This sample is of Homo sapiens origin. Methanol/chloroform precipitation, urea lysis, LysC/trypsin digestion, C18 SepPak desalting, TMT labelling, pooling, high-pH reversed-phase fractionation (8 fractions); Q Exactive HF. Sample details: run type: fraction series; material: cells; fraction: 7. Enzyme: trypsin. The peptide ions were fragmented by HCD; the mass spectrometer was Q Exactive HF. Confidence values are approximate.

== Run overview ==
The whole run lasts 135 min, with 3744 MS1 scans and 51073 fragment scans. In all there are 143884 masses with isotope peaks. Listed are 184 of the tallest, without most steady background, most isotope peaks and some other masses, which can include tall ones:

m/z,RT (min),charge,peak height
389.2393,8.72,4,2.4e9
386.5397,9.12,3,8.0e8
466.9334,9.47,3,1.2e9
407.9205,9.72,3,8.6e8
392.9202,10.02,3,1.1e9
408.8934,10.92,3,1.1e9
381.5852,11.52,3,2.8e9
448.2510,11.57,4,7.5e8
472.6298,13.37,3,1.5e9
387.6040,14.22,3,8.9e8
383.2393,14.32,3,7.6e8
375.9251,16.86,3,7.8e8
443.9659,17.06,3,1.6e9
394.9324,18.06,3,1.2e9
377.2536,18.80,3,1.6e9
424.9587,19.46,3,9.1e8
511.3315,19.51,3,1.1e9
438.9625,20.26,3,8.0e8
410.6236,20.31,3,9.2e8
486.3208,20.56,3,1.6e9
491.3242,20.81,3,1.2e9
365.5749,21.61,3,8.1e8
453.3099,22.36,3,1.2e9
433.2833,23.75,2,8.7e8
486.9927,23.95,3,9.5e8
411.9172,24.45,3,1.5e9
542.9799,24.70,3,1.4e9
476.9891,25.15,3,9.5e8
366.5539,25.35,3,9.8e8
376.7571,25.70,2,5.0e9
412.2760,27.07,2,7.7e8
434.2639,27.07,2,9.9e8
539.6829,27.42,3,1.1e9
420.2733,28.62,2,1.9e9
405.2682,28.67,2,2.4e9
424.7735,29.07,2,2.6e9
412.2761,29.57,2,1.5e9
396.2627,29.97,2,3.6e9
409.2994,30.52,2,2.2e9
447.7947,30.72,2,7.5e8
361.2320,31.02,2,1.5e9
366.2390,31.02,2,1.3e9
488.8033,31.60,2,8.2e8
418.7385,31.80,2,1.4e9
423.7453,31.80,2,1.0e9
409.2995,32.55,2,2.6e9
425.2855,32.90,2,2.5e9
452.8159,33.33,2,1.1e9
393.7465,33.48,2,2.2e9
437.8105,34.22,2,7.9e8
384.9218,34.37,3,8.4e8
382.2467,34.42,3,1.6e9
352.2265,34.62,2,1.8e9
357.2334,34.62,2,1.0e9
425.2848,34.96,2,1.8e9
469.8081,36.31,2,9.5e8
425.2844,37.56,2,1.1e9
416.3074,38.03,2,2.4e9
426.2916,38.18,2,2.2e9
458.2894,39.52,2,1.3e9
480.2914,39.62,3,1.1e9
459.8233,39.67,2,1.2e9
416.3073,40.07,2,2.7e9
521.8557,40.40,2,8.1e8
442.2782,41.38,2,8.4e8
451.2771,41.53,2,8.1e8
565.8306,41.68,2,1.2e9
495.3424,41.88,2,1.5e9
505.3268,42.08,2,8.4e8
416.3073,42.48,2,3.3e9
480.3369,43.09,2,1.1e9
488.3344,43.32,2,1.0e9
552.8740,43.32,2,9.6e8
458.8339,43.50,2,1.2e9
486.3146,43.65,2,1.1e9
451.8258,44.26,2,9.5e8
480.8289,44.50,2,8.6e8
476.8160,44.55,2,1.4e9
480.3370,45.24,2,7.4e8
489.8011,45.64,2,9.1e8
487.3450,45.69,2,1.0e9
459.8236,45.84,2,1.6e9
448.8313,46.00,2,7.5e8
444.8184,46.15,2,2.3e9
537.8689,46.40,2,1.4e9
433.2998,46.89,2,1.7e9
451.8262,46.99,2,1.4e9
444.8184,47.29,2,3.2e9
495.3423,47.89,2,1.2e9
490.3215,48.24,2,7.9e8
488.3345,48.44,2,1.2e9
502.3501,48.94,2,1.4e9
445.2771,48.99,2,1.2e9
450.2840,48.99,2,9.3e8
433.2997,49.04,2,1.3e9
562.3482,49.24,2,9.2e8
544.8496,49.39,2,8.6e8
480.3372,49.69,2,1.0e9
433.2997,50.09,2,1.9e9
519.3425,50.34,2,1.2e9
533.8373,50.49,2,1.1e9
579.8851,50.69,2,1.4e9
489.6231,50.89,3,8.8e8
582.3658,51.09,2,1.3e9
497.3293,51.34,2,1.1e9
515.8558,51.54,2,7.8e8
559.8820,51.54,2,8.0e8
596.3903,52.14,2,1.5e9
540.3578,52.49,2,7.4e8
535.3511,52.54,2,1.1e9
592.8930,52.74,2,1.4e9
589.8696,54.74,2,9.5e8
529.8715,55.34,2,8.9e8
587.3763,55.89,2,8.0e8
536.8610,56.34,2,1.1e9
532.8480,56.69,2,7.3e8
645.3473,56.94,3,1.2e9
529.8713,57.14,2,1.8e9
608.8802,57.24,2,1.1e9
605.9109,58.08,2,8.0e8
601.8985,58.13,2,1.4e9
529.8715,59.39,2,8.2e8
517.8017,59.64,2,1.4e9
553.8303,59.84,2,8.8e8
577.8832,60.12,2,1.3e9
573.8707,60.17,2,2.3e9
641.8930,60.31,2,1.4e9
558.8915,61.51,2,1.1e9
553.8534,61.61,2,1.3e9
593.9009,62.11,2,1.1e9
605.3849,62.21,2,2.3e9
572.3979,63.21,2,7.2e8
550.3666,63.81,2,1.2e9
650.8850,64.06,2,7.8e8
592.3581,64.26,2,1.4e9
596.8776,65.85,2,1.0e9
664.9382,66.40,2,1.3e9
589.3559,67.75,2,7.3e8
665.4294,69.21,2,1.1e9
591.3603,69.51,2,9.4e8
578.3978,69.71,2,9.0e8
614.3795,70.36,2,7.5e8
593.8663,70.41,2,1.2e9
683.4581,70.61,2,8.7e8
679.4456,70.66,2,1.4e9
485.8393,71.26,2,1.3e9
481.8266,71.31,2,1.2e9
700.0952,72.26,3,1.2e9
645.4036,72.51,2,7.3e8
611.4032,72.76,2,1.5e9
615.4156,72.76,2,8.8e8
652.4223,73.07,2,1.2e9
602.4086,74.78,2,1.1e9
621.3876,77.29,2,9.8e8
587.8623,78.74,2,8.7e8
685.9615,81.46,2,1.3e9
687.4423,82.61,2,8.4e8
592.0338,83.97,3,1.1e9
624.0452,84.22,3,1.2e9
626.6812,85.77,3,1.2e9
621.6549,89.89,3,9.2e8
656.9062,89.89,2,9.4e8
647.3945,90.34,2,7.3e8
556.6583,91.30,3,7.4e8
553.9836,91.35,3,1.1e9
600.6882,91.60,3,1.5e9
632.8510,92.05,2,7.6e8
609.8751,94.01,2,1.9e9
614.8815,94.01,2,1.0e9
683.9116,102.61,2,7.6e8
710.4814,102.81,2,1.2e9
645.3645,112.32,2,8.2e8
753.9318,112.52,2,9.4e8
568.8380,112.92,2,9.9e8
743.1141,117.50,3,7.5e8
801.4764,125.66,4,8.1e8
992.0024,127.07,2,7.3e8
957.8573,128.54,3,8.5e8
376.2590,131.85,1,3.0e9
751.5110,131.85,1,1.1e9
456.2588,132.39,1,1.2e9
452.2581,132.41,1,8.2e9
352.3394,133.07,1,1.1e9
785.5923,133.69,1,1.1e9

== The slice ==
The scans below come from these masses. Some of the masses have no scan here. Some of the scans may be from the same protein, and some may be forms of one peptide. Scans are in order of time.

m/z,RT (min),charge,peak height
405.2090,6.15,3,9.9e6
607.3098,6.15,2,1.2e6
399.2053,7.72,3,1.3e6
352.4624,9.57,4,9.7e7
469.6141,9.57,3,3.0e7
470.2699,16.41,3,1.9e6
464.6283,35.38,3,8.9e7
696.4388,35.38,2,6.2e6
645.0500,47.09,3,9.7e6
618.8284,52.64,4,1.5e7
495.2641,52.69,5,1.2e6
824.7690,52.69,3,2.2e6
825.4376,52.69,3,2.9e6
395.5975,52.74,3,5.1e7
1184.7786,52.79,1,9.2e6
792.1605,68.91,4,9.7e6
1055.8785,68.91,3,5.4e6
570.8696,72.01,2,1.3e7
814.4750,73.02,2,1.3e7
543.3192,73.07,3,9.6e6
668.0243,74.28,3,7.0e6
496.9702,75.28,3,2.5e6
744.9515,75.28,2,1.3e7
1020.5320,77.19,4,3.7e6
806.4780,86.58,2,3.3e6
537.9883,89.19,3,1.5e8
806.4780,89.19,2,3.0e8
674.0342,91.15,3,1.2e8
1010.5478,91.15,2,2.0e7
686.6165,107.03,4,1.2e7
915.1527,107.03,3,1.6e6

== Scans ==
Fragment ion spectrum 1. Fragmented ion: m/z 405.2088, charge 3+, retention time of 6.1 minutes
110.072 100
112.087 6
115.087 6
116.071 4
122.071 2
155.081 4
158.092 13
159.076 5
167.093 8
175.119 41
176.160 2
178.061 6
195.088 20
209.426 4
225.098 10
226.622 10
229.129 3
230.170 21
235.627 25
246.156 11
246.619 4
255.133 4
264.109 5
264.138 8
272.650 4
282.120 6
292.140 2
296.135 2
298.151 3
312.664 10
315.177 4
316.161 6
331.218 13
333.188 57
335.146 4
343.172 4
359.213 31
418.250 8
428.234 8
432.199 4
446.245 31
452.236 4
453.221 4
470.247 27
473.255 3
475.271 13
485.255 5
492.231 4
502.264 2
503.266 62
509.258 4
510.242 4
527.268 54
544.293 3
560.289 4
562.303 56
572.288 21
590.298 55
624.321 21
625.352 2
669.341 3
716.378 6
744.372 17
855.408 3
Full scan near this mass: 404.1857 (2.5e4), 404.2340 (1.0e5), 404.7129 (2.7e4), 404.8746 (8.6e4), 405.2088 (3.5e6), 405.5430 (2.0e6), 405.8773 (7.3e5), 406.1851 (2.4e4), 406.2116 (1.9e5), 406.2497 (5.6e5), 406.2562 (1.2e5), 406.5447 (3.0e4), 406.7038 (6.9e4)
Fragment ions: 110.07 = Imm-H; 112.09 = Imm-R-NH3; 155.08 = int. PG; 158.09 = y1-NH3+; 159.08 = int. SA; 167.09 = int. GH-CO; 175.12 = y1+; 195.09 = int. GH; 225.10 = int. HS; 226.62 = y4-H2O++; 229.13 = y2-NH3+; 230.17 = tag ion; 235.63 = y4++; 246.16 = y2+; 255.13 = y5-H2O++; 264.11 = int. GHS-H2O; 264.14 = y5++; 282.12 = int. GHS; 292.14 = int. PGH; 296.14 = int. HSA; 312.66 = y6++; 315.18 = y3-H2O+; 316.16 = y3-NH3+; 331.22 = a1+; 333.19 = y3+; 359.21 = b1+; 418.25 = a2+; 428.23 = b2-H2O+; 446.25 = b2+; 452.24 = y4-H2O+; 453.22 = y4-NH3+; 470.25 = y4+; 475.27 = a3+; 485.26 = b3-H2O+; 503.27 = b3+; 509.26 = y5-H2O+; 510.24 = y5-NH3+; 527.27 = y5+; 562.30 = a4+; 572.29 = b4-H2O+; 590.30 = b4+; 624.32 = y6+; 669.34 = b5-H2O+; 716.38 = a6+; 744.37 = b6+; 855.41 = y9+
Proposed peptide: [TMT6plex]-ESGSPGHSAR (prob. 99%)
Protein: Polyprenol dehydrogenase (DHRSX, Q8N5I4)

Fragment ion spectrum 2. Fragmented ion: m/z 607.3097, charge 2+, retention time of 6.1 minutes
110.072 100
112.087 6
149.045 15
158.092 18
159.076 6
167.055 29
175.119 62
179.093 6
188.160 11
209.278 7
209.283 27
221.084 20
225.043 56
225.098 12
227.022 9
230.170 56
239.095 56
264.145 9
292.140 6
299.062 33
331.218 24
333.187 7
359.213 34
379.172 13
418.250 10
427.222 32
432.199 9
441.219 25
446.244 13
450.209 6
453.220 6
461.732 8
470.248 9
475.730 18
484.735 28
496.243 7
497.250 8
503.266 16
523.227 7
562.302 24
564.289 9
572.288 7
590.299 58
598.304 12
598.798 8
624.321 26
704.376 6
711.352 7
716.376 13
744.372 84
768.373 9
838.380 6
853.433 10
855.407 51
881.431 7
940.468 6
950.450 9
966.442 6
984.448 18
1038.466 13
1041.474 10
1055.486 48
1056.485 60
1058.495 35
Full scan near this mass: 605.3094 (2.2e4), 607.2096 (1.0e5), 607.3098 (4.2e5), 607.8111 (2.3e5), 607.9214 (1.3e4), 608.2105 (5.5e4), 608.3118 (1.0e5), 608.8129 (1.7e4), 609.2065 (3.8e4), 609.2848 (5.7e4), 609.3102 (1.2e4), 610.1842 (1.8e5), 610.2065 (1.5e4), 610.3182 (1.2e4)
The same neutral mass as scan 1, at another charge and at about the same time. Recurring here: that scan's b3+, b4+, b6+, y1+, y3+, y4+, y6+ and y9+.
Fragment ions: 110.07 = Imm-H; 112.09 = Imm-R-NH3; 158.09 = y1-NH3+; 159.08 = int. SA; 175.12 = y1+; 225.10 = int. HS; 230.17 = tag ion; 292.14 = int. PGH; 331.22 = a1+; 333.19 = y3+; 359.21 = b1+; 379.17 = int. SPGH; 418.25 = a2+; 441.22 = b7++; 446.24 = b2+; 450.21 = int. PGHSA; 453.22 = y4-NH3+; 470.25 = y4+; 475.73 = b8-H2O++; 484.74 = b8++; 503.27 = b3+; 562.30 = a4+; 572.29 = b4-H2O+; 590.30 = b4+; 598.30 = precursor-H2O++; 598.80 = precursor-NH3++; 624.32 = y6+; 711.35 = y7+; 716.38 = a6+; 744.37 = b6+; 768.37 = y8+; 838.38 = y9-NH3+; 853.43 = a7+; 855.41 = y9+; 881.43 = b7+; 950.45 = b8-H2O+
Proposed peptide: [TMT6plex]-ESGSPGHSAR (prob. 99%)
Protein: Polyprenol dehydrogenase (DHRSX, Q8N5I4)

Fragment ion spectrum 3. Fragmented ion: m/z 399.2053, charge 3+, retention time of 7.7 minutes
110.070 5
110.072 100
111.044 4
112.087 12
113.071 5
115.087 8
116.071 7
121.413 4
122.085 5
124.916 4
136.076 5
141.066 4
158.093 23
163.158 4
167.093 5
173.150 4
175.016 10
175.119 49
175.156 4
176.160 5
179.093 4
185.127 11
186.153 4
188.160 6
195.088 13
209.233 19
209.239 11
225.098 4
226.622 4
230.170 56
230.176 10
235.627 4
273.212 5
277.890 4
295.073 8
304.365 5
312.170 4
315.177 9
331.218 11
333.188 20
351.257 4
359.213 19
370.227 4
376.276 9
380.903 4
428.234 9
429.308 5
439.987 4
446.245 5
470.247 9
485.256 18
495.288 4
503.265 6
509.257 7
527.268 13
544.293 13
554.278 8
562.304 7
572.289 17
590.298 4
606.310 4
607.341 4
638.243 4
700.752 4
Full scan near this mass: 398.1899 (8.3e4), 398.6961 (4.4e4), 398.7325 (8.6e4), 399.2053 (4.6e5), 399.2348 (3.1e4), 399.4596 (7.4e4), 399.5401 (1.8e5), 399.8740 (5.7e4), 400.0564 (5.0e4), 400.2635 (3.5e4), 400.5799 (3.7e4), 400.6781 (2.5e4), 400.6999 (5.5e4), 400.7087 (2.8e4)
Fragment ions: no ion series assigned
Proposed peptide: no reliable match

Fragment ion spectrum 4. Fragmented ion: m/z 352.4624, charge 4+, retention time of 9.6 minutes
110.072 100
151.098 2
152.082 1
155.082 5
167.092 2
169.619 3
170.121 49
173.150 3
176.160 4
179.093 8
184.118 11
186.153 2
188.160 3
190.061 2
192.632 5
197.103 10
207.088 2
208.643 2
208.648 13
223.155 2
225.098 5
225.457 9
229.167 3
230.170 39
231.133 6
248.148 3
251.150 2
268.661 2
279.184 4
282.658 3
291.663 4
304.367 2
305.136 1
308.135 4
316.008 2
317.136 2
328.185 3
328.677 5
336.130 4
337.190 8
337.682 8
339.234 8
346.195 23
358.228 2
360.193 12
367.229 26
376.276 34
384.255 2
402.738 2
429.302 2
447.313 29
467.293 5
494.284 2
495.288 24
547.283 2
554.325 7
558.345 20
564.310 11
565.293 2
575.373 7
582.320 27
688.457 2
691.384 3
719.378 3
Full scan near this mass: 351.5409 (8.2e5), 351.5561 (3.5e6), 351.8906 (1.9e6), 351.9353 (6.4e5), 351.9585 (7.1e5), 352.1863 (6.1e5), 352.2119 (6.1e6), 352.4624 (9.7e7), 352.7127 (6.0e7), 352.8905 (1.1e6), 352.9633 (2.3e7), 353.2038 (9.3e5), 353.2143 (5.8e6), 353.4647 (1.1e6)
Fragment ions: 110.07 = Imm-H; 184.12 = b1++; 197.10 = int. SH-CO; 207.09 = int. SH-H2O; 223.16 = int. HL-CO; 225.10 = int. SH; 230.17 = tag ion; 248.15 = b2++; 251.15 = int. HL; 282.66 = b3-H2O++; 291.66 = b3++; 339.23 = a1+; 360.19 = b4++; 367.23 = b1+; 376.28 = y1+; 429.30 = y2-H2O+; 447.31 = y2+; 467.29 = a2+; 495.29 = b2+; 554.33 = a3+; 558.35 = y3-NH3+; 564.31 = b3-H2O+; 565.29 = b3-NH3+; 575.37 = y3+; 582.32 = b3+; 688.46 = y4+; 691.38 = a4+; 719.38 = b4+
Proposed peptide: [TMT6plex]-HQSHLQAK[TMT6plex] (prob. 99%)
Protein: Small ribosomal subunit protein uS9m (MRPS9, P82933)

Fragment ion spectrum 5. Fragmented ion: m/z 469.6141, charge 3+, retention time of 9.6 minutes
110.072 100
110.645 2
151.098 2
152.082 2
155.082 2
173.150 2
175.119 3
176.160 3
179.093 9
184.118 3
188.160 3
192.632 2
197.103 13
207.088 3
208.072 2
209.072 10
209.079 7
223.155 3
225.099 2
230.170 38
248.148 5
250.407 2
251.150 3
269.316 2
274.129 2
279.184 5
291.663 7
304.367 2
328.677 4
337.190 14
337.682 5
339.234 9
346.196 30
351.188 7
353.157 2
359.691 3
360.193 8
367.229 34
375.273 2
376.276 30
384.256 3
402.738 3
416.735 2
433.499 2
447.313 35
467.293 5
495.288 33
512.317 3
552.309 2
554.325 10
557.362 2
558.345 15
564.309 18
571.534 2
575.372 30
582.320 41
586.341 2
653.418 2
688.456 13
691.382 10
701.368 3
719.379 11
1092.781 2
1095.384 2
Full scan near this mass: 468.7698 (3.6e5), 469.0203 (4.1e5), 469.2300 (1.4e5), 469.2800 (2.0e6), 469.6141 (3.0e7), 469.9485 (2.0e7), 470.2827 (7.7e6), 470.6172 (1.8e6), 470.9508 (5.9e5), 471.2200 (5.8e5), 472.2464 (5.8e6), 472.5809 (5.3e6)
Same neutral mass as scan 4, at another charge and at about the same time. Shared peaks include scan 4's b3+, b3++, b4+, b4++, y1+, y2+, y3+ and y4+.
Fragment ions: 110.07 = Imm-H; 184.12 = b1++; 197.10 = int. SH-CO; 207.09 = int. SH-H2O; 223.16 = int. HL-CO; 225.10 = int. SH; 230.17 = tag ion; 248.15 = b2++; 251.15 = int. HL; 291.66 = b3++; 339.23 = a1+; 351.19 = b4-H2O++; 353.16 = int. QSH; 360.19 = b4++; 367.23 = b1+; 376.28 = y1+; 416.74 = b5++; 447.31 = y2+; 467.29 = a2+; 495.29 = b2+; 554.33 = a3+; 557.36 = y3-H2O+; 558.35 = y3-NH3+; 564.31 = b3-H2O+; 575.37 = y3+; 582.32 = b3+; 688.46 = y4+; 691.38 = a4+; 701.37 = b4-H2O+; 719.38 = b4+
Proposed peptide: [TMT6plex]-HQSHLQAK[TMT6plex] (prob. 99%)
Protein: Small ribosomal subunit protein uS9m (MRPS9, P82933)

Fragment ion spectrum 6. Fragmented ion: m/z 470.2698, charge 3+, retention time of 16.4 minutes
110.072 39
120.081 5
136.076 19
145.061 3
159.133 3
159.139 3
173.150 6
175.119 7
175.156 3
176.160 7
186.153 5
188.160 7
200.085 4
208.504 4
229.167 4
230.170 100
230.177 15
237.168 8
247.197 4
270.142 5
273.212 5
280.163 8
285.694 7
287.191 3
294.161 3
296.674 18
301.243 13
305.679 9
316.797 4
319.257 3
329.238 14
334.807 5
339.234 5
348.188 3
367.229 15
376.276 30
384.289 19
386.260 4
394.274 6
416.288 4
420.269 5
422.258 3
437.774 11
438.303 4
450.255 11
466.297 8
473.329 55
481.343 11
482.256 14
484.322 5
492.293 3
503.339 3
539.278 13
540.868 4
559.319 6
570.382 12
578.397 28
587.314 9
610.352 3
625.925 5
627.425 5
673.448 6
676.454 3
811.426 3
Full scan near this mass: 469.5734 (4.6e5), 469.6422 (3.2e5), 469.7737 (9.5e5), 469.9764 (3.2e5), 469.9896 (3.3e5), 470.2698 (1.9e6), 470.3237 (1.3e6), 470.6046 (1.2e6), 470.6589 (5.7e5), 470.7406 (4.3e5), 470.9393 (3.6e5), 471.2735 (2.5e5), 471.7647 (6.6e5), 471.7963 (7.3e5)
Fragment ions: 110.07 = Imm-H; 230.17 = tag ion; 237.17 = y2++; 285.69 = y3++; 348.19 = b4++; 376.28 = y1+; 473.33 = y2+; 482.26 = b2+; 570.38 = y3+
Proposed peptide: [TMT6plex]-DHNVGSPPK[TMT6plex] (prob. 95%)
Protein: Bridge-like lipid transfer protein family member 3B (BLTP3B, A0JNW5)

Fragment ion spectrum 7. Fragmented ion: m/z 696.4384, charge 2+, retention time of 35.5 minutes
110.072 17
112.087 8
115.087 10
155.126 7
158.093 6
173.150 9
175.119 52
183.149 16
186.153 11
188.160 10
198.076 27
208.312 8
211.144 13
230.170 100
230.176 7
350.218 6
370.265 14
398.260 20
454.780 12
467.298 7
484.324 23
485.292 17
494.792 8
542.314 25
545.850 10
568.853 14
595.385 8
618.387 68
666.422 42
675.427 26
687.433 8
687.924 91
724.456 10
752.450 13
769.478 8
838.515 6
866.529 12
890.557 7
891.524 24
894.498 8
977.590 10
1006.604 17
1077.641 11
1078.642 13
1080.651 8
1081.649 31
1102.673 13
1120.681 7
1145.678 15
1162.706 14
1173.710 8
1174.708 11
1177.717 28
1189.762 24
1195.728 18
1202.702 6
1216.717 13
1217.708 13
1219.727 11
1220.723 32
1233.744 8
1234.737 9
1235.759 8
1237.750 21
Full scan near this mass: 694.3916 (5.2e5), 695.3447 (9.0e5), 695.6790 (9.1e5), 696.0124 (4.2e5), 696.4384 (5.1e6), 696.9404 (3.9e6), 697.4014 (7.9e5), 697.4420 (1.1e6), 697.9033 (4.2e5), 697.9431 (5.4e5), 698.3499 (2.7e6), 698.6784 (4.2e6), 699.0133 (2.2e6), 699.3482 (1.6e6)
Fragment ions: 112.09 = Imm-R-NH3; 158.09 = y1-NH3+; 175.12 = y1+; 230.17 = tag ion; 370.27 = a2+; 398.26 = b2+; 454.78 = b7++; 467.30 = y4-NH3+; 484.32 = y4+; 485.29 = b3+; 494.79 = b8-NH3++; 542.31 = b4+; 687.43 = precursor-H2O++; 687.92 = precursor-NH3++; 724.46 = a6+; 752.45 = b6+; 891.52 = b7-NH3+; 977.59 = y9-NH3+
Proposed peptide: [TMT6plex]-PASGPIRPIVR (prob. 99%)
Protein: Large ribosomal subunit protein eL13 (RPL13, P26373)

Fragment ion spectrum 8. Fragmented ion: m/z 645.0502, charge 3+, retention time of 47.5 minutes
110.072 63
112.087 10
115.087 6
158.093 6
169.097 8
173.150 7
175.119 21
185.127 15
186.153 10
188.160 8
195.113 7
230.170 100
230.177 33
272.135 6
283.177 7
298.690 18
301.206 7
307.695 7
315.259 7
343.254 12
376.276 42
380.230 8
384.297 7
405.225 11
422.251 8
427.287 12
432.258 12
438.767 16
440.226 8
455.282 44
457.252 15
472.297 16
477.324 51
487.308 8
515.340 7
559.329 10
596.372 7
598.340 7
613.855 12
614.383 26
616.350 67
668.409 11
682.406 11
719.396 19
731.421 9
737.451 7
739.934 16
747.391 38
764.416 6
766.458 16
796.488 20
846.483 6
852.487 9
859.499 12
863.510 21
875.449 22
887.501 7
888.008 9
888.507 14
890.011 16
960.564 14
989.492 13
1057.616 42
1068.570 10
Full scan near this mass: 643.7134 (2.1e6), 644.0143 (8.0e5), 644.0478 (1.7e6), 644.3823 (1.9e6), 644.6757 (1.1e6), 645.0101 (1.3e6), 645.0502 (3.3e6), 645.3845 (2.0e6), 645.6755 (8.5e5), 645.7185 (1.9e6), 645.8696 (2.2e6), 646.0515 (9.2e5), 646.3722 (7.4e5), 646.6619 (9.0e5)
Fragment ions: 112.09 = Imm-R-NH3; 158.09 = y1-NH3+; 175.12 = y1+; 230.17 = tag ion; 272.14 = y2-NH3+; 422.25 = int. PPAR; 427.29 = a2+; 432.26 = y8++; 438.77 = b6++; 440.23 = y4-NH3+; 455.28 = b2+; 457.25 = y4+; 682.41 = b11++; 731.42 = y14-NH3++; 739.93 = y14++; 766.46 = y7+; 846.48 = y8-NH3+; 859.50 = b6-NH3+; 863.51 = y8+; 960.56 = y9+; 1057.62 = y10+
Proposed peptide: [TMT6plex]-PQPPARPPPPVLPANR (prob. 99%)
Protein: Programmed cell death 6-interacting protein (PDCD6IP, Q8WUM4)

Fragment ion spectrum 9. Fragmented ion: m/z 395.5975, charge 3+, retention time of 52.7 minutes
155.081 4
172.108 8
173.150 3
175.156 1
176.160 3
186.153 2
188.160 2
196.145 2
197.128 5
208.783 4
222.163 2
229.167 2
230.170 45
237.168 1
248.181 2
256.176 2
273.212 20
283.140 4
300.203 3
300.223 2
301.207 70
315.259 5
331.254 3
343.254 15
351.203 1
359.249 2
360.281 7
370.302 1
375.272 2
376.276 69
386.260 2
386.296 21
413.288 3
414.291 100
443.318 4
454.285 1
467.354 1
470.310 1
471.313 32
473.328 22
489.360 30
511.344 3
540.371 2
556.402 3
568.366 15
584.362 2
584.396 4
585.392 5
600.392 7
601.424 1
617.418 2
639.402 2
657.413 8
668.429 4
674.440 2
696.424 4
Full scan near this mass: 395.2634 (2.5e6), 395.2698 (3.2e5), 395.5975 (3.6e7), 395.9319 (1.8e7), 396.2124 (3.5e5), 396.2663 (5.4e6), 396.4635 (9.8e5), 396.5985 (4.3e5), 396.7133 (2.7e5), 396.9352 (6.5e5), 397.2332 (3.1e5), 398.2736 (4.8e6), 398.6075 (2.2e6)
Fragment ions: 155.08 = int. PG; 230.17 = tag ion; 273.21 = a1+; 283.14 = int. PGQ; 301.21 = b1+; 359.25 = y1-NH3+; 376.28 = y1+; 386.30 = a2+; 414.29 = b2+; 489.36 = y2+; 511.34 = b3+; 540.37 = a4+; 568.37 = b4+; 600.39 = y3-NH3+; 617.42 = y3+; 657.41 = y4-NH3+; 668.43 = a5+; 674.44 = y4+; 696.42 = b5+
Proposed peptide: [TMT6plex]-ALPGQLK[TMT6plex] (prob. 90%)

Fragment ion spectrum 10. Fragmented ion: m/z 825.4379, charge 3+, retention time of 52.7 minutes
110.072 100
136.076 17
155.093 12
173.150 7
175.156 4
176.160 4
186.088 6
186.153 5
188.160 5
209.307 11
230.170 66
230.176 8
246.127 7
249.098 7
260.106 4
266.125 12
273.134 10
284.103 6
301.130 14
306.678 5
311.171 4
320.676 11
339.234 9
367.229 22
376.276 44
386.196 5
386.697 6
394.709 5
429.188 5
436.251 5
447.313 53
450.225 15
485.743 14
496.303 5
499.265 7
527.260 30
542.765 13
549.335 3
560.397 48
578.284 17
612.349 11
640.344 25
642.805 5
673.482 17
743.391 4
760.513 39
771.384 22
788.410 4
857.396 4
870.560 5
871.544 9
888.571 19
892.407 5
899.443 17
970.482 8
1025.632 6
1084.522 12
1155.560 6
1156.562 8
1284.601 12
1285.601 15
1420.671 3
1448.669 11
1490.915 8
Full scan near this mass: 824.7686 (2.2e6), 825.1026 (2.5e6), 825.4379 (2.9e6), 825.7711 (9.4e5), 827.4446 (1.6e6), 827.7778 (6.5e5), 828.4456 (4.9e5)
Fragment ions: 110.07 = Imm-H; 136.08 = Imm-Y; 186.09 = int. AN; 230.17 = tag ion; 260.11 = int. MQ; 266.13 = int. HQ; 273.13 = int. YH-CO; 301.13 = int. YH; 320.68 = b3++; 339.23 = a1+; 367.23 = b1+; 376.28 = y1+; 386.20 = b4++; 386.70 = b4++ isotope; 429.19 = int. YHQ; 447.31 = y2+; 450.23 = b5++; 485.74 = b6++; 499.27 = a2+; 527.26 = b2+; 542.77 = b7++; 560.40 = y3+; 578.28 = b8++; 612.35 = a3+; 640.34 = b3+; 642.81 = b9++; 673.48 = y4+; 743.39 = y11-NH3++; 760.51 = y5+; 771.38 = b4+; 870.56 = y6-H2O+; 871.54 = y6-NH3+; 888.57 = y6+; 899.44 = b5+; 970.48 = b6+; 1025.63 = y7+; 1084.52 = b7+; 1155.56 = b8+; 1156.56 = b8+ isotope; 1284.60 = b9+; 1285.60 = b9+ isotope
Proposed peptide: [TMT6plex]-HC[Carbamidomethyl]IMQANAEYHQSILAK[TMT6plex] as its M+2 isotope (prob. 99%)
Protein: Programmed cell death 6-interacting protein (PDCD6IP, Q8WUM4)

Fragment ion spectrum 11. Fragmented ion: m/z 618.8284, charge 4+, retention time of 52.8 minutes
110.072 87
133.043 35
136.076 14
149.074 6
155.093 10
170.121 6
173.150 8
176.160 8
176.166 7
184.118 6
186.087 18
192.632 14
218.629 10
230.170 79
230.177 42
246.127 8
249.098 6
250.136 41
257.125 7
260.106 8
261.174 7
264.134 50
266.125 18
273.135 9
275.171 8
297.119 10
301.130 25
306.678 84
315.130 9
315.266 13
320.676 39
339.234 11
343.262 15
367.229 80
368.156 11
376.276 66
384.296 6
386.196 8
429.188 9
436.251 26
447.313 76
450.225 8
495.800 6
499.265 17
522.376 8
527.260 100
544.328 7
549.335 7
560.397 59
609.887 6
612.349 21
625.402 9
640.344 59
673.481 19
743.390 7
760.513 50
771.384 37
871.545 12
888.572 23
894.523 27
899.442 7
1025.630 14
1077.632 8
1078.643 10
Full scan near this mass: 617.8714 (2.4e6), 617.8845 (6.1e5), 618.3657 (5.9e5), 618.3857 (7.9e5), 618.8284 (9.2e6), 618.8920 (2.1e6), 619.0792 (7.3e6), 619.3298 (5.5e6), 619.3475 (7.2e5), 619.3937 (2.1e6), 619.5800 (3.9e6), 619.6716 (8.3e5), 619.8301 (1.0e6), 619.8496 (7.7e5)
Fragment ions: 110.07 = Imm-H; 133.04 = Imm-C(cam); 136.08 = Imm-Y; 184.12 = b1++; 186.09 = int. AN; 230.17 = tag ion; 257.13 = int. ANA; 260.11 = int. MQ; 264.13 = b2++; 266.13 = int. HQ; 273.14 = int. YH-CO; 297.12 = int. NAE-H2O; 301.13 = int. YH; 315.13 = int. NAE; 320.68 = b3++; 339.23 = a1+; 367.23 = b1+; 376.28 = y1+; 386.20 = b4++; 429.19 = int. YHQ; 447.31 = y2+; 450.23 = b5++; 499.27 = a2+; 527.26 = b2+; 560.40 = y3+; 612.35 = a3+; 640.34 = b3+; 673.48 = y4+; 743.39 = a4+; 760.51 = y5+; 771.38 = b4+; 871.55 = y6-NH3+; 888.57 = y6+; 899.44 = b5+; 1025.63 = y7+
Proposed peptide: [TMT6plex]-HC[Carbamidomethyl]IMQANAEYHQSILAK[TMT6plex] (prob. 99%)
Protein: Programmed cell death 6-interacting protein (PDCD6IP, Q8WUM4)

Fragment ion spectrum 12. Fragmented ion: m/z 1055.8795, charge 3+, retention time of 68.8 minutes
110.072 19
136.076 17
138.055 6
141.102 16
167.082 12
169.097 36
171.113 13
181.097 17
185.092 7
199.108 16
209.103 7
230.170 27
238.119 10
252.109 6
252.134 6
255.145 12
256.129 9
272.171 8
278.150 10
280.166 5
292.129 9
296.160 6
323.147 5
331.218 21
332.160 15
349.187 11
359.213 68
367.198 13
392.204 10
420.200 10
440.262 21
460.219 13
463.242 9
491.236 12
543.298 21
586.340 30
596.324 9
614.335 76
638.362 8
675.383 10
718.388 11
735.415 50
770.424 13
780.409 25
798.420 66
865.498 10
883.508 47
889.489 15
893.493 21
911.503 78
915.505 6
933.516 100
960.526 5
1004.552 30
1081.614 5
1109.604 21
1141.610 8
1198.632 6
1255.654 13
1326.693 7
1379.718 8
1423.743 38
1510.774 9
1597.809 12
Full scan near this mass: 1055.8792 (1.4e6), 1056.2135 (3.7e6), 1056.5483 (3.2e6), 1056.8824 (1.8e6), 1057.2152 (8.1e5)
Fragment ions: 110.07 = Imm-H; 136.08 = Imm-Y; 141.10 = int. AP-CO; 167.08 = int. PS-H2O; 169.10 = int. AP; 171.11 = int. PT-CO; 181.10 = int. PT-H2O; 185.09 = int. PS; 199.11 = int. PT; 209.10 = int. HA; 230.17 = tag ion; 238.12 = int. PSA-H2O; 252.11 = int. GGH; 255.15 = y2-NH3+; 256.13 = int. PSA; 272.17 = y2+; 278.15 = int. PTP-H2O; 292.13 = int. YQ; 296.16 = int. PTP; 323.15 = int. AGGH; 331.22 = a1+; 332.16 = int. PAY; 359.21 = b1+; 367.20 = int. PTPA; 420.20 = int. PAGGH; 440.26 = y4+; 460.22 = int. PAYQ; 491.24 = int. PAGGHA; 543.30 = b3+; 586.34 = a4+; 596.32 = b4-H2O+; 614.34 = b4+; 638.36 = y6+; 718.39 = y7-NH3+; 735.42 = y7+; 770.42 = a6+; 780.41 = b6-H2O+; 798.42 = b6+; 883.51 = a7+; 893.49 = b7-H2O+; 911.50 = b7+; 915.51 = y9-H2O+; 933.52 = y9+; 1004.55 = y10+; 1081.61 = a9+; 1109.60 = b9+; 1141.61 = y11+; 1198.63 = y12+; 1255.65 = y13+; 1326.69 = y14+; 1423.74 = y15+; 1510.77 = y16+; 1597.81 = y17+
Proposed peptide: [TMT6plex]-EPSAPSIPTPAYQSSPAGGHAPTPPTPAPR (prob. 99%)
Protein: Programmed cell death 6-interacting protein (PDCD6IP, Q8WUM4)

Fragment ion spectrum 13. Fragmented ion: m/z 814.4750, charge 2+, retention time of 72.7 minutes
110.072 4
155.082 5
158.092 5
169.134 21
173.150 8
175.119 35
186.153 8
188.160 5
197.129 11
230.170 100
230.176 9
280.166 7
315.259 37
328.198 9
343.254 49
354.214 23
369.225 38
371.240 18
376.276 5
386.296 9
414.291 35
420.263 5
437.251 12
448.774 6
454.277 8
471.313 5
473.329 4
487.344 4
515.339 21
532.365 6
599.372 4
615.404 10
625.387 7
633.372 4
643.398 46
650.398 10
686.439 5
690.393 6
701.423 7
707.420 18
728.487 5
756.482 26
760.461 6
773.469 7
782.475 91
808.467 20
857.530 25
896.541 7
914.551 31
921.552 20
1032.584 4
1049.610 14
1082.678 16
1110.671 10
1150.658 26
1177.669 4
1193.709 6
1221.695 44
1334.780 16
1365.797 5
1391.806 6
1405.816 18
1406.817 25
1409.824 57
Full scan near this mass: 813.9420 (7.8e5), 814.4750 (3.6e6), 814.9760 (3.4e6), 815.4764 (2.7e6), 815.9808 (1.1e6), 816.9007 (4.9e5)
Fragment ions: 158.09 = y1-NH3+; 175.12 = y1+; 230.17 = tag ion; 315.26 = a1+; 343.25 = b1+; 354.21 = y3-NH3+; 371.24 = y3+; 386.30 = a2+; 414.29 = b2+; 454.28 = y4-CH4SO+; 487.34 = a3+; 515.34 = b3+; 615.40 = a4+; 625.39 = b4-H2O+; 643.40 = b4+; 650.40 = y6-CH4SO+; 707.42 = y7-CH4SO+; 728.49 = a5+; 756.48 = b5+; 782.48 = precursor-CH4SO++; 808.47 = y8-CH4SO+; 857.53 = b6+; 896.54 = b7-H2O+; 914.55 = b7+; 921.55 = y9-CH4SO+; 1049.61 = y10-CH4SO+; 1082.68 = a9+; 1110.67 = b9+; 1150.66 = y11-CH4SO+; 1193.71 = b10-CH4SO+; 1221.70 = y12-CH4SO+
Proposed peptide: [TMT6plex]-LATQLTGPVM[Oxidation]PVR (prob. 99%)
Protein: Large ribosomal subunit protein eL13 (RPL13, P26373)

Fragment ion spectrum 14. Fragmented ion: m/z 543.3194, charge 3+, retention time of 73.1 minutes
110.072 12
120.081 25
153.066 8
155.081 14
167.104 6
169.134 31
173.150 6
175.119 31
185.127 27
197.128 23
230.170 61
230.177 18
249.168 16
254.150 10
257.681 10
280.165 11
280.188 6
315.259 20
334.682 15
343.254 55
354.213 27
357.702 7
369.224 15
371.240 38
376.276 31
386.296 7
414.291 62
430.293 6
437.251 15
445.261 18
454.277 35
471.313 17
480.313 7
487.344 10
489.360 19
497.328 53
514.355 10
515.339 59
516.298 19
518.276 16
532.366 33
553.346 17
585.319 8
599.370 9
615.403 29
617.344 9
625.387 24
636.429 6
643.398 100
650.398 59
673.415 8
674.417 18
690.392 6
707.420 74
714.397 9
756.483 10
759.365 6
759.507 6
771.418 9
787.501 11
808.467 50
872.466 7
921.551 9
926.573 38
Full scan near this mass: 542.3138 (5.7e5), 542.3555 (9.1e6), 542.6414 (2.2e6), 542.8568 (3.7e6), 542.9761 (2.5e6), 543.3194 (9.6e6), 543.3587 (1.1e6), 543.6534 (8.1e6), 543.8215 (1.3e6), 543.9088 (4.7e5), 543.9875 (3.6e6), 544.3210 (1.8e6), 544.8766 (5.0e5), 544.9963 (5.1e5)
The same neutral mass as scan 13, in a different charge state and at about the same time. Recurring here: that scan's b1+, b2+, b3+, b4+, b5+, y1+ and y3+.
Fragment ions: 175.12 = y1+; 230.17 = tag ion; 254.15 = int. GPV; 315.26 = a1+; 343.25 = b1+; 354.21 = y3-NH3+; 357.70 = y6++; 371.24 = y3+; 386.30 = a2+; 414.29 = b2+; 454.28 = y4-CH4SO+; 487.34 = a3+; 497.33 = b3-H2O+; 515.34 = b3+; 518.28 = y4+; 553.35 = y5-CH4SO+; 615.40 = a4+; 617.34 = y5+; 625.39 = b4-H2O+; 643.40 = b4+; 650.40 = y6-CH4SO+; 707.42 = y7-CH4SO+; 714.40 = y6+; 756.48 = b5+; 771.42 = y7+; 808.47 = y8-CH4SO+; 872.47 = y8+; 921.55 = y9-CH4SO+
Proposed peptide: [TMT6plex]-LATQLTGPVM[Oxidation]PVR (prob. 99%)
Protein: Large ribosomal subunit protein eL13 (RPL13, P26373)

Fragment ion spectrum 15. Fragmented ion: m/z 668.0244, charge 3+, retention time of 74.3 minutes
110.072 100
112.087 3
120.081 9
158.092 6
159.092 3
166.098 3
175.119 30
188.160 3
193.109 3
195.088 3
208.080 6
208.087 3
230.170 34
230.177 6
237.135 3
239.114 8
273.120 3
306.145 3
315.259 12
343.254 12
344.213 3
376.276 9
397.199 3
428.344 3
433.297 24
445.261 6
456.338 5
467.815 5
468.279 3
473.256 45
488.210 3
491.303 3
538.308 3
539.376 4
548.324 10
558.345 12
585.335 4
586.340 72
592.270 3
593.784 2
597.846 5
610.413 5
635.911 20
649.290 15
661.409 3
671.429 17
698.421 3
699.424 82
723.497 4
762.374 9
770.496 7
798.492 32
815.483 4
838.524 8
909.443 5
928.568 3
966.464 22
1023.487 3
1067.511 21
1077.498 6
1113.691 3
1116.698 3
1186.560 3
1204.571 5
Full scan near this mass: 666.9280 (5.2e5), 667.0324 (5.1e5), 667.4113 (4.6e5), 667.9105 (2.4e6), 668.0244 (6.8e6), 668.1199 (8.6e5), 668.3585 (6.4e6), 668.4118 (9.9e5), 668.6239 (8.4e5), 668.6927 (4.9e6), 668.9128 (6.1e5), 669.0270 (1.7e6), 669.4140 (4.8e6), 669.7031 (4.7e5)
Fragment ions: 110.07 = Imm-H; 112.09 = Imm-R-NH3; 120.08 = Imm-F; 158.09 = y1-NH3+; 175.12 = y1+; 230.17 = tag ion; 237.14 = int. VH; 239.11 = int. HT; 273.12 = y2-NH3+; 306.15 = int. TGF; 344.21 = b2+; 445.26 = a3+; 468.28 = b7++; 473.26 = b3+; 488.21 = y4-NH3+; 538.31 = b9-H2O++; 558.35 = a4+; 586.34 = b4+; 592.27 = y5+; 593.78 = y11-H2O++; 649.29 = y6+; 671.43 = a5+; 699.42 = b5+; 762.37 = y7+; 770.50 = a6+; 798.49 = b6+; 909.44 = y8+; 966.46 = y9+; 1067.51 = y10+; 1186.56 = y11-H2O+; 1204.57 = y11+
Proposed peptide: [TMT6plex]-GGELLVHTGFLGSSQDR (prob. 99%)
Protein: Type-1 angiotensin II receptor-associated protein (AGTRAP, Q6RW13)

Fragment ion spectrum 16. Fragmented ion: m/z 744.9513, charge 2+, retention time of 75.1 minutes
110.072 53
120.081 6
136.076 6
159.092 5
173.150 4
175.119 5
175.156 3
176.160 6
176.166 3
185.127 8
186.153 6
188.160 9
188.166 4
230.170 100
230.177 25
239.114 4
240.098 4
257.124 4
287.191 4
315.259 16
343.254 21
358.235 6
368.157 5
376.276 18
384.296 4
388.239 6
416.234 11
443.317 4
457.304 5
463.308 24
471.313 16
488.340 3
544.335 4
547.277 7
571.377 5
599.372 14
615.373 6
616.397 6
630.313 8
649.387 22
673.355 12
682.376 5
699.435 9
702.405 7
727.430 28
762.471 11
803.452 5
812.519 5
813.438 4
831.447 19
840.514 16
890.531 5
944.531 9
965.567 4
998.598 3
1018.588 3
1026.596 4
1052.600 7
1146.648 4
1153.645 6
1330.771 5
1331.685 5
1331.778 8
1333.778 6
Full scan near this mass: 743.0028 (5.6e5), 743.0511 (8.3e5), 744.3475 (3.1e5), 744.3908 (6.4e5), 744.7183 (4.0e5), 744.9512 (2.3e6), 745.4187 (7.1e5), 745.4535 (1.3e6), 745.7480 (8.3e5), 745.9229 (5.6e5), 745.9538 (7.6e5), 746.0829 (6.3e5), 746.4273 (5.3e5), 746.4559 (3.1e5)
Fragment ions: 159.09 = Imm-W; 230.17 = tag ion; 315.26 = a1+; 343.25 = b1+; 376.28 = y1+; 443.32 = a2+; 463.31 = y2+; 471.31 = b2+; 571.38 = a3+; 599.37 = b3+; 649.39 = y3+; 699.44 = a4+; 727.43 = b4+; 762.47 = y4+; 812.52 = a5+; 840.51 = b5+; 890.53 = y5+; 998.60 = a6+; 1018.59 = y6+; 1026.60 = b6+; 1146.65 = y7+
Proposed peptide: [TMT6plex]-LQQQLWSK[TMT6plex] (prob. 99%)
Protein: Polyprenol dehydrogenase (DHRSX, Q8N5I4)

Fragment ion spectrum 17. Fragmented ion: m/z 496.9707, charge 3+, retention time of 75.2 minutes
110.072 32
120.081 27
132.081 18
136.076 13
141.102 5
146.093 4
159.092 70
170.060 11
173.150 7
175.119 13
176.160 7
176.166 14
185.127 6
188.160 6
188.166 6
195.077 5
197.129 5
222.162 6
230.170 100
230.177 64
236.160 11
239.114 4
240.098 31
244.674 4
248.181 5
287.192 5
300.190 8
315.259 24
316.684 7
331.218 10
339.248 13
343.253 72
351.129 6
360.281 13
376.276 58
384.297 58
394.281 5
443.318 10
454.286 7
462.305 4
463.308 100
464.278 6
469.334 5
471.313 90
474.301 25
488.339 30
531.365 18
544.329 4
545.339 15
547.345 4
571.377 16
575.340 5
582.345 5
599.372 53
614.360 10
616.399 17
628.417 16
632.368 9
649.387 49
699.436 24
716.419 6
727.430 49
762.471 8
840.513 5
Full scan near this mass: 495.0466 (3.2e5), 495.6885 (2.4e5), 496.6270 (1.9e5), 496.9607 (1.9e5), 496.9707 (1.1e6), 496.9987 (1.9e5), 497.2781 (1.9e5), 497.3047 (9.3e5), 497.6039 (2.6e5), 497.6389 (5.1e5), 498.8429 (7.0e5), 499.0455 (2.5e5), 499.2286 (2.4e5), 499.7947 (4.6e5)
Same neutral mass as scan 16, in a different charge state and at about the same time. Shared peaks include scan 16's b2+, b3+, b4+, b5+, y1+, y2+, y3+ and y4+.
Fragment ions: 159.09 = Imm-W; 230.17 = tag ion; 315.26 = a1+; 316.68 = y3-NH3++; 343.25 = b1+; 376.28 = y1+; 443.32 = a2+; 454.29 = b2-NH3+; 463.31 = y2+; 471.31 = b2+; 571.38 = a3+; 582.35 = b3-NH3+; 599.37 = b3+; 649.39 = y3+; 699.44 = a4+; 727.43 = b4+; 762.47 = y4+; 840.51 = b5+
Proposed peptide: [TMT6plex]-LQQQLWSK[TMT6plex] (prob. 99%)
Protein: Polyprenol dehydrogenase (DHRSX, Q8N5I4)

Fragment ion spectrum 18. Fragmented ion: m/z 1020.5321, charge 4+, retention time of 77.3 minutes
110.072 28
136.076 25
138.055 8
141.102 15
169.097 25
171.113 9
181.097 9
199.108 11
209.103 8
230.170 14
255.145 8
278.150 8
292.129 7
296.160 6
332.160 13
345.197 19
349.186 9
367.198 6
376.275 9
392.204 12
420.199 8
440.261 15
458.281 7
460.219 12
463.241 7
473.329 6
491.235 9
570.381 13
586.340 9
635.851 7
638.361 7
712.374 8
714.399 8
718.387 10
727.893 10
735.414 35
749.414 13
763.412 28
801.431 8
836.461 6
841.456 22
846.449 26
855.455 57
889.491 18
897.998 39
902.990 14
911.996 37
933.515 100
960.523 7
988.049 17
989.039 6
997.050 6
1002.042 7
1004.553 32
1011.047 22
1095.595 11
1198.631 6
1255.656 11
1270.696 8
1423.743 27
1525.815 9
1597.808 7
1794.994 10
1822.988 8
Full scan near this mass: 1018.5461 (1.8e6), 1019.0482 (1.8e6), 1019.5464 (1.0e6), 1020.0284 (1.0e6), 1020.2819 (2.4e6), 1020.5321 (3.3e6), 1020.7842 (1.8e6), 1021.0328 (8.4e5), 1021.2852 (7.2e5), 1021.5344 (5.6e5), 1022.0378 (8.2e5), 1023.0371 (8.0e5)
Fragment ions: 110.07 = Imm-H; 136.08 = Imm-Y; 141.10 = int. AP-CO; 169.10 = int. AP; 171.11 = int. PT-CO; 181.10 = int. PT-H2O; 199.11 = int. PT; 209.10 = int. HA; 230.17 = tag ion; 255.15 = y2-NH3+; 278.15 = int. PTP-H2O; 292.13 = int. YQ; 296.16 = int. PTP; 332.16 = int. PAY; 345.20 = b1+; 367.20 = int. PTPA; 420.20 = int. PAGGH; 440.26 = y4+; 458.28 = b2+; 460.22 = int. PAYQ; 491.24 = int. PAGGHA; 586.34 = b3+; 635.85 = b9++; 638.36 = y6+; 712.37 = y15++; 714.40 = b4+; 718.39 = y7-NH3+; 727.89 = b11++; 735.41 = y7+; 763.41 = b12++; 801.43 = b5+; 836.46 = y8+; 846.45 = b14-H2O++; 855.46 = b14++; 902.99 = b15-H2O++; 912.00 = b15++; 933.52 = y9+; 960.52 = b16++; 1002.04 = b17-H2O++; 1004.55 = y10+; 1011.05 = b17++; 1198.63 = y12+; 1255.66 = y13+; 1270.70 = b9+; 1423.74 = y15+; 1525.82 = b12+; 1597.81 = y17+; 1794.99 = a15+; 1822.99 = b15+
Proposed peptide: [TMT6plex]-DLQQSIAREPSAPSIPTPAYQSSPAGGHAPTPPTPAPR as its M+2 isotope (prob. 98%)
Protein: Programmed cell death 6-interacting protein (PDCD6IP, Q8WUM4)

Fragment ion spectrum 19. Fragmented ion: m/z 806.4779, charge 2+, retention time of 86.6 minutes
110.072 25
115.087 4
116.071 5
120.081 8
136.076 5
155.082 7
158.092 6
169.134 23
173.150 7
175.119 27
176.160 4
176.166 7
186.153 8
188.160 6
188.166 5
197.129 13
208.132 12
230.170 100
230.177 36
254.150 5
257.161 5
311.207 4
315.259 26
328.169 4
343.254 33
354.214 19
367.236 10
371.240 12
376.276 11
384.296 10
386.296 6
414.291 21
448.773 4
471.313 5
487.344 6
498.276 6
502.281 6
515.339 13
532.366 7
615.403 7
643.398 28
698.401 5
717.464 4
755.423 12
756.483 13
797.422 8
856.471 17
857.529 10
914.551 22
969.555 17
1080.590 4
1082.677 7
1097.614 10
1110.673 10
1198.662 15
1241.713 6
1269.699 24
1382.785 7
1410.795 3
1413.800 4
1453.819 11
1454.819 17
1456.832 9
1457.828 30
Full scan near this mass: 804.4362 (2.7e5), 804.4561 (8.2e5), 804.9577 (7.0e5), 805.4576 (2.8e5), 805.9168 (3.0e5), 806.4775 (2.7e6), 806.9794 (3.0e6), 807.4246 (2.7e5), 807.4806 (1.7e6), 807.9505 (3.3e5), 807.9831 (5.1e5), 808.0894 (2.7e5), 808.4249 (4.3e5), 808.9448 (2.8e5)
Against scan 13, this peptide measures about 15.99 Da lighter. Shared peaks include that scan's b3+, b4+, b5+, b6+, b7+, b9+, y1+ and y3+.
Fragment ions: 155.08 = int. GP; 158.09 = y1-NH3+; 169.13 = int. PV-CO; 175.12 = y1+; 197.13 = int. PV; 230.17 = tag ion; 254.15 = int. GPV; 257.16 = y2-NH3+; 315.26 = a1+; 328.17 = int. PVM; 343.25 = b1+; 354.21 = y3-NH3+; 371.24 = y3+; 386.30 = a2+; 414.29 = b2+; 487.34 = a3+; 502.28 = y4+; 515.34 = b3+; 615.40 = a4+; 643.40 = b4+; 698.40 = y6+; 755.42 = y7+; 756.48 = b5+; 856.47 = y8+; 857.53 = b6+; 914.55 = b7+; 969.56 = y9+; 1080.59 = y10-NH3+; 1082.68 = a9+; 1097.61 = y10+; 1110.67 = b9+; 1198.66 = y11+; 1241.71 = b10+; 1269.70 = y12+
Proposed peptide: [TMT6plex]-LATQLTGPVMPVR (prob. 99%)
Protein: Large ribosomal subunit protein eL13 (RPL13, P26373)

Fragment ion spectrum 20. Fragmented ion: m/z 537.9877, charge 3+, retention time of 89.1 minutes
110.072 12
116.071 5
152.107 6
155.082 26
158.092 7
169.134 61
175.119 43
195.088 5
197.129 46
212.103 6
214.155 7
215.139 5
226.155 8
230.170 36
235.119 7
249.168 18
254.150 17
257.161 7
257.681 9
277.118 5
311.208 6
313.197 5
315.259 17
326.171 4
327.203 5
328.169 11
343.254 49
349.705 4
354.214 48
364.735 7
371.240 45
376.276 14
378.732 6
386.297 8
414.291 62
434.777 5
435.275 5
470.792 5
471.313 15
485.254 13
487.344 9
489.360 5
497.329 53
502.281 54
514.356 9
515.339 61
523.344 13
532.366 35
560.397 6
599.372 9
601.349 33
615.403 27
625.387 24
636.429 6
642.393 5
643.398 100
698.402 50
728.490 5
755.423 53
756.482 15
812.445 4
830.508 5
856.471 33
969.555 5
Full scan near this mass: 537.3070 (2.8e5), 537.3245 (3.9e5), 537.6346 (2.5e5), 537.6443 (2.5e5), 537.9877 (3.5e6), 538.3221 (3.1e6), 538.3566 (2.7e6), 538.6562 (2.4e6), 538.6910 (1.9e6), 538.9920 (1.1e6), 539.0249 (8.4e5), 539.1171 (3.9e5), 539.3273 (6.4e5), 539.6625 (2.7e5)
Same neutral mass as scan 19, at another charge, but 2 min later. The peaks in common include that scan's b5+, y1+, y3+, y4+, y6+, y7+, y8+ and y9+.
Fragment ions: 155.08 = int. GP; 158.09 = y1-NH3+; 169.13 = int. PV-CO; 175.12 = y1+; 197.13 = int. PV; 215.14 = int. LT; 230.17 = tag ion; 254.15 = int. GPV; 257.16 = y2-NH3+; 315.26 = a1+; 328.17 = int. PVM; 343.25 = b1+; 349.71 = y6++; 354.21 = y3-NH3+; 371.24 = y3+; 386.30 = a2+; 414.29 = b2+; 485.25 = y4-NH3+; 487.34 = a3+; 497.33 = b3-H2O+; 502.28 = y4+; 515.34 = b3+; 601.35 = y5+; 615.40 = a4+; 625.39 = b4-H2O+; 643.40 = b4+; 698.40 = y6+; 728.49 = a5+; 755.42 = y7+; 756.48 = b5+; 856.47 = y8+; 969.56 = y9+
Proposed peptide: [TMT6plex]-LATQLTGPVMPVR (prob. 99%)
Protein: Large ribosomal subunit protein eL13 (RPL13, P26373)

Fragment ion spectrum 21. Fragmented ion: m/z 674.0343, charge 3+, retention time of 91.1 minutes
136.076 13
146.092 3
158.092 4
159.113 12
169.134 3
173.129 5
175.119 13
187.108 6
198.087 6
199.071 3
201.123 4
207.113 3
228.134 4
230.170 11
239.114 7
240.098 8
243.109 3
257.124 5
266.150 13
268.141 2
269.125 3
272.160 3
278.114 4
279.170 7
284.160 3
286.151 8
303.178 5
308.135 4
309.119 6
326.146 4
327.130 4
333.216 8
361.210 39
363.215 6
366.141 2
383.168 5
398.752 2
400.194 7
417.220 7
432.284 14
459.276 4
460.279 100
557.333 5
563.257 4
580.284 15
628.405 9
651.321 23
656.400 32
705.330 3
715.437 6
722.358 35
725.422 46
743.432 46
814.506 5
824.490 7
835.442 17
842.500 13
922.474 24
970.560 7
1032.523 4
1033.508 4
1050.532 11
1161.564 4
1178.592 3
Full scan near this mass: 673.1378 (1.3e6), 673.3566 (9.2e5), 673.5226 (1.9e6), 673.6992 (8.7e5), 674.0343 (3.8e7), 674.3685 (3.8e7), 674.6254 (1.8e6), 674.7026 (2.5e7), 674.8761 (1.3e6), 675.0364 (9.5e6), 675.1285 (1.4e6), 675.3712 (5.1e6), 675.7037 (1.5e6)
Fragment ions: 136.08 = Imm-Y; 158.09 = y1-NH3+; 159.11 = int. VS-CO; 173.13 = int. SL-CO; 175.12 = y1+; 187.11 = int. VS; 201.12 = int. SL; 228.13 = int. VQ; 230.17 = tag ion; 243.11 = int. NQ; 257.12 = int. QQ; 266.15 = int. PVS-H2O; 272.16 = int. SLA; 278.11 = int. YN; 284.16 = int. PVS; 286.15 = y2-NH3+; 303.18 = y2+; 333.22 = a1+; 361.21 = b1+; 400.19 = y3-NH3+; 417.22 = y3+; 432.28 = a2+; 460.28 = b2+; 557.33 = b3+; 563.26 = y4-NH3+; 580.28 = y4+; 628.41 = a4+; 651.32 = y5+; 656.40 = b4+; 705.33 = y6-NH3+; 715.44 = a5+; 722.36 = y6+; 725.42 = b5-H2O+; 743.43 = b5+; 814.51 = a6+; 824.49 = b6-H2O+; 835.44 = y7+; 842.50 = b6+; 922.47 = y8+; 970.56 = b7+; 1032.52 = y9-H2O+; 1033.51 = y9-NH3+; 1050.53 = y9+; 1161.56 = y10-NH3+; 1178.59 = y10+
Proposed peptide: [TMT6plex]-MVPVSVQQSLAAYNQR (prob. 99%)
Protein: Programmed cell death 6-interacting protein (PDCD6IP, Q8WUM4)

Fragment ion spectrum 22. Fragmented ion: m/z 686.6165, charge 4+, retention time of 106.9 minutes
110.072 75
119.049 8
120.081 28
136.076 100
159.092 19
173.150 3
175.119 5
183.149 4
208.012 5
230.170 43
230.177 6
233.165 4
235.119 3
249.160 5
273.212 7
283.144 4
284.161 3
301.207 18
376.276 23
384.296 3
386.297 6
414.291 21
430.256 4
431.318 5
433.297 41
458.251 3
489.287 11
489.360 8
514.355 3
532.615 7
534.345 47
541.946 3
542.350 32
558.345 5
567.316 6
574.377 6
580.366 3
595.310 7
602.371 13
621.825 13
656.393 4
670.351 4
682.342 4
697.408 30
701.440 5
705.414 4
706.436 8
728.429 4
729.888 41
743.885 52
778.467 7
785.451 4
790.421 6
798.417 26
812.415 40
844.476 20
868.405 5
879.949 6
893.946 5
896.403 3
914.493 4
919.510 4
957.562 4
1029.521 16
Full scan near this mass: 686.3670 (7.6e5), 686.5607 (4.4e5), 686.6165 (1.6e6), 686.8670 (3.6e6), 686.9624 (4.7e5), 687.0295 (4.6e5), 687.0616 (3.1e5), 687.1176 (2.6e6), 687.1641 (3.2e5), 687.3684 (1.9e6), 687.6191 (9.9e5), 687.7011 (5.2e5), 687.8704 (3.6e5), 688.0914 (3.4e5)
Fragment ions: 110.07 = Imm-H; 120.08 = Imm-F; 136.08 = Imm-Y; 159.09 = Imm-W; 230.17 = tag ion; 273.21 = a1+; 301.21 = b1+; 376.28 = y1+; 386.30 = a2+; 414.29 = b2+; 433.30 = y2+; 458.25 = int. GRPF; 514.36 = a3+; 534.35 = y3+; 541.95 = b12+++; 542.35 = b3+; 621.83 = b9++; 670.35 = b10++; 697.41 = y4+; 728.43 = b4+; 743.89 = b11++; 785.45 = b5+; 812.42 = b12++; 844.48 = y5+; 893.95 = b13++; 914.49 = b6+; 957.56 = y6+; 1029.52 = b7+
Proposed peptide: [TMT6plex]-AIQWGEDGRPFHYLFYTGK[TMT6plex] (prob. 99%)
Protein: Small ribosomal subunit protein uS9m (MRPS9, P82933)

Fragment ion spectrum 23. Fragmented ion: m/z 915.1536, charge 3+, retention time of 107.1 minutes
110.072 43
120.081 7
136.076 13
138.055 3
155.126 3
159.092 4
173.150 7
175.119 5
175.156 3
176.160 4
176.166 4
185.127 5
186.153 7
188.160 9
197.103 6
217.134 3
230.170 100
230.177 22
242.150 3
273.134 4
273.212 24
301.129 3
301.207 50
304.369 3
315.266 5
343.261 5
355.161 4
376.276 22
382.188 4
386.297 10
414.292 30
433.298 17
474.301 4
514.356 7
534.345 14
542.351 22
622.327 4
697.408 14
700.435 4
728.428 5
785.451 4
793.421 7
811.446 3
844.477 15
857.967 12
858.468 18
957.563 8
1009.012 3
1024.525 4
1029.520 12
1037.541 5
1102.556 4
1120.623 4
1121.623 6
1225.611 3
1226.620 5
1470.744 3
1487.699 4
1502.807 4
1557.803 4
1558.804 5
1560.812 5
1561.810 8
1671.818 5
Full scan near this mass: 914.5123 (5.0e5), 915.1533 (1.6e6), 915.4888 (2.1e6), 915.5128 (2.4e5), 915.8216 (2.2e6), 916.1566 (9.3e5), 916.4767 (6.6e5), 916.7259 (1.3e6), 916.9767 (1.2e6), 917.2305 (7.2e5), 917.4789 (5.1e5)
Same neutral mass as scan 22, in a different charge state and at about the same time. Shared peaks include that scan's b5+, b7+, y1+, y2+, y3+, y4+, y5+ and y6+.
Fragment ions: 110.07 = Imm-H; 120.08 = Imm-F; 136.08 = Imm-Y; 159.09 = Imm-W; 230.17 = tag ion; 242.15 = int. IQ; 273.13 = int. HY-CO; 273.21 = a1+; 301.13 = int. HY; 301.21 = b1+; 376.28 = y1+; 382.19 = int. PFH; 386.30 = a2+; 414.29 = b2+; 433.30 = y2+; 514.36 = a3+; 534.35 = y3+; 542.35 = b3+; 697.41 = y4+; 700.44 = a4+; 728.43 = b4+; 785.45 = b5+; 844.48 = y5+; 857.97 = y12++; 858.47 = y12++ isotope; 957.56 = y6+; 1029.52 = b7+; 1120.62 = y7+; 1121.62 = y7+ isotope; 1225.61 = b9-NH3+
Proposed peptide: [TMT6plex]-AIQWGEDGRPFHYLFYTGK[TMT6plex] (prob. 99%)
Protein: Small ribosomal subunit protein uS9m (MRPS9, P82933)

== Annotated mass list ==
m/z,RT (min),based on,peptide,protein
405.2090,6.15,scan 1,[TMT6plex]-ESGSPGHSAR,DHRSX
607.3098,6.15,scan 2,[TMT6plex]-ESGSPGHSAR,DHRSX
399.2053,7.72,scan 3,unlabelled,-
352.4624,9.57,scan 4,[TMT6plex]-HQSHLQAK[TMT6plex],MRPS9
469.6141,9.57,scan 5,[TMT6plex]-HQSHLQAK[TMT6plex],MRPS9
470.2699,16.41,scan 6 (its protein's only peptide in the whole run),[TMT6plex]-DHNVGSPPK[TMT6plex],BLTP3B (rests on one peptide)
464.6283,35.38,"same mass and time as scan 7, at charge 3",[TMT6plex]-PASGPIRPIVR,RPL13
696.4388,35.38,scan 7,[TMT6plex]-PASGPIRPIVR,RPL13
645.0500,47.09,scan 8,[TMT6plex]-PQPPARPPPPVLPANR,PDCD6IP
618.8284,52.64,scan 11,[TMT6plex]-HC[Carbamidomethyl]IMQANAEYHQSILAK[TMT6plex],PDCD6IP
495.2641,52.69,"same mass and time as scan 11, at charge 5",[TMT6plex]-HC[Carbamidomethyl]IMQANAEYHQSILAK[TMT6plex],PDCD6IP
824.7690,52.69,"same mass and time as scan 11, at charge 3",[TMT6plex]-HC[Carbamidomethyl]IMQANAEYHQSILAK[TMT6plex],PDCD6IP
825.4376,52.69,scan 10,[TMT6plex]-HC[Carbamidomethyl]IMQANAEYHQSILAK[TMT6plex] as its M+2 isotope,PDCD6IP
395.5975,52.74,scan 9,[TMT6plex]-ALPGQLK[TMT6plex],-
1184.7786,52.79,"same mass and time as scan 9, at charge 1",[TMT6plex]-ALPGQLK[TMT6plex],-
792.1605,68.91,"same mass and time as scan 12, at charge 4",[TMT6plex]-EPSAPSIPTPAYQSSPAGGHAPTPPTPAPR,PDCD6IP
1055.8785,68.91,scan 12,[TMT6plex]-EPSAPSIPTPAYQSSPAGGHAPTPPTPAPR,PDCD6IP
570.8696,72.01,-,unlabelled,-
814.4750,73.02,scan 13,[TMT6plex]-LATQLTGPVM[Oxidation]PVR,RPL13
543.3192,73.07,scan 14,[TMT6plex]-LATQLTGPVM[Oxidation]PVR,RPL13
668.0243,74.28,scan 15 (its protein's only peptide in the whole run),[TMT6plex]-GGELLVHTGFLGSSQDR,AGTRAP (rests on one peptide)
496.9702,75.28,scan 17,[TMT6plex]-LQQQLWSK[TMT6plex],DHRSX
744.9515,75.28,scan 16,[TMT6plex]-LQQQLWSK[TMT6plex],DHRSX
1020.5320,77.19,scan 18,[TMT6plex]-DLQQSIAREPSAPSIPTPAYQSSPAGGHAPTPPTPAPR as its M+2 isotope,PDCD6IP
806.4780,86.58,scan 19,[TMT6plex]-LATQLTGPVMPVR,RPL13
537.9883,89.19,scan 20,[TMT6plex]-LATQLTGPVMPVR,RPL13
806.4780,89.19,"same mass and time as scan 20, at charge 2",[TMT6plex]-LATQLTGPVMPVR,RPL13
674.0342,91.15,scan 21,[TMT6plex]-MVPVSVQQSLAAYNQR,PDCD6IP
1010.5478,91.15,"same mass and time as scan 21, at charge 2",[TMT6plex]-MVPVSVQQSLAAYNQR,PDCD6IP
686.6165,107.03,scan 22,[TMT6plex]-AIQWGEDGRPFHYLFYTGK[TMT6plex],MRPS9
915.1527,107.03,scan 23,[TMT6plex]-AIQWGEDGRPFHYLFYTGK[TMT6plex],MRPS9

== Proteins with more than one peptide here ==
- Scans 1, 2, 16 and 17: 2 peptides of Polyprenol dehydrogenase (DHRSX, Q8N5I4). These scans cover residues 168-177 and 311-318 of its 330 residues.
- Scans 4, 5, 22 and 23: 2 peptides of Small ribosomal subunit protein uS9m (MRPS9, P82933). These scans cover residues 137-155 and 175-182 of its 396 residues.
- Scans 7, 13, 14, 19 and 20: 2 peptides of Large ribosomal subunit protein eL13 (RPL13, P26373). These scans cover residues 50-60 and 146-158 of its 211 residues.
- Scans 8, 10, 11, 12, 18 and 21: 5 peptides of Programmed cell death 6-interacting protein (PDCD6IP, Q8WUM4). These scans cover residues 249-265, 358-373, 708-745 and 752-767 of its 868 residues.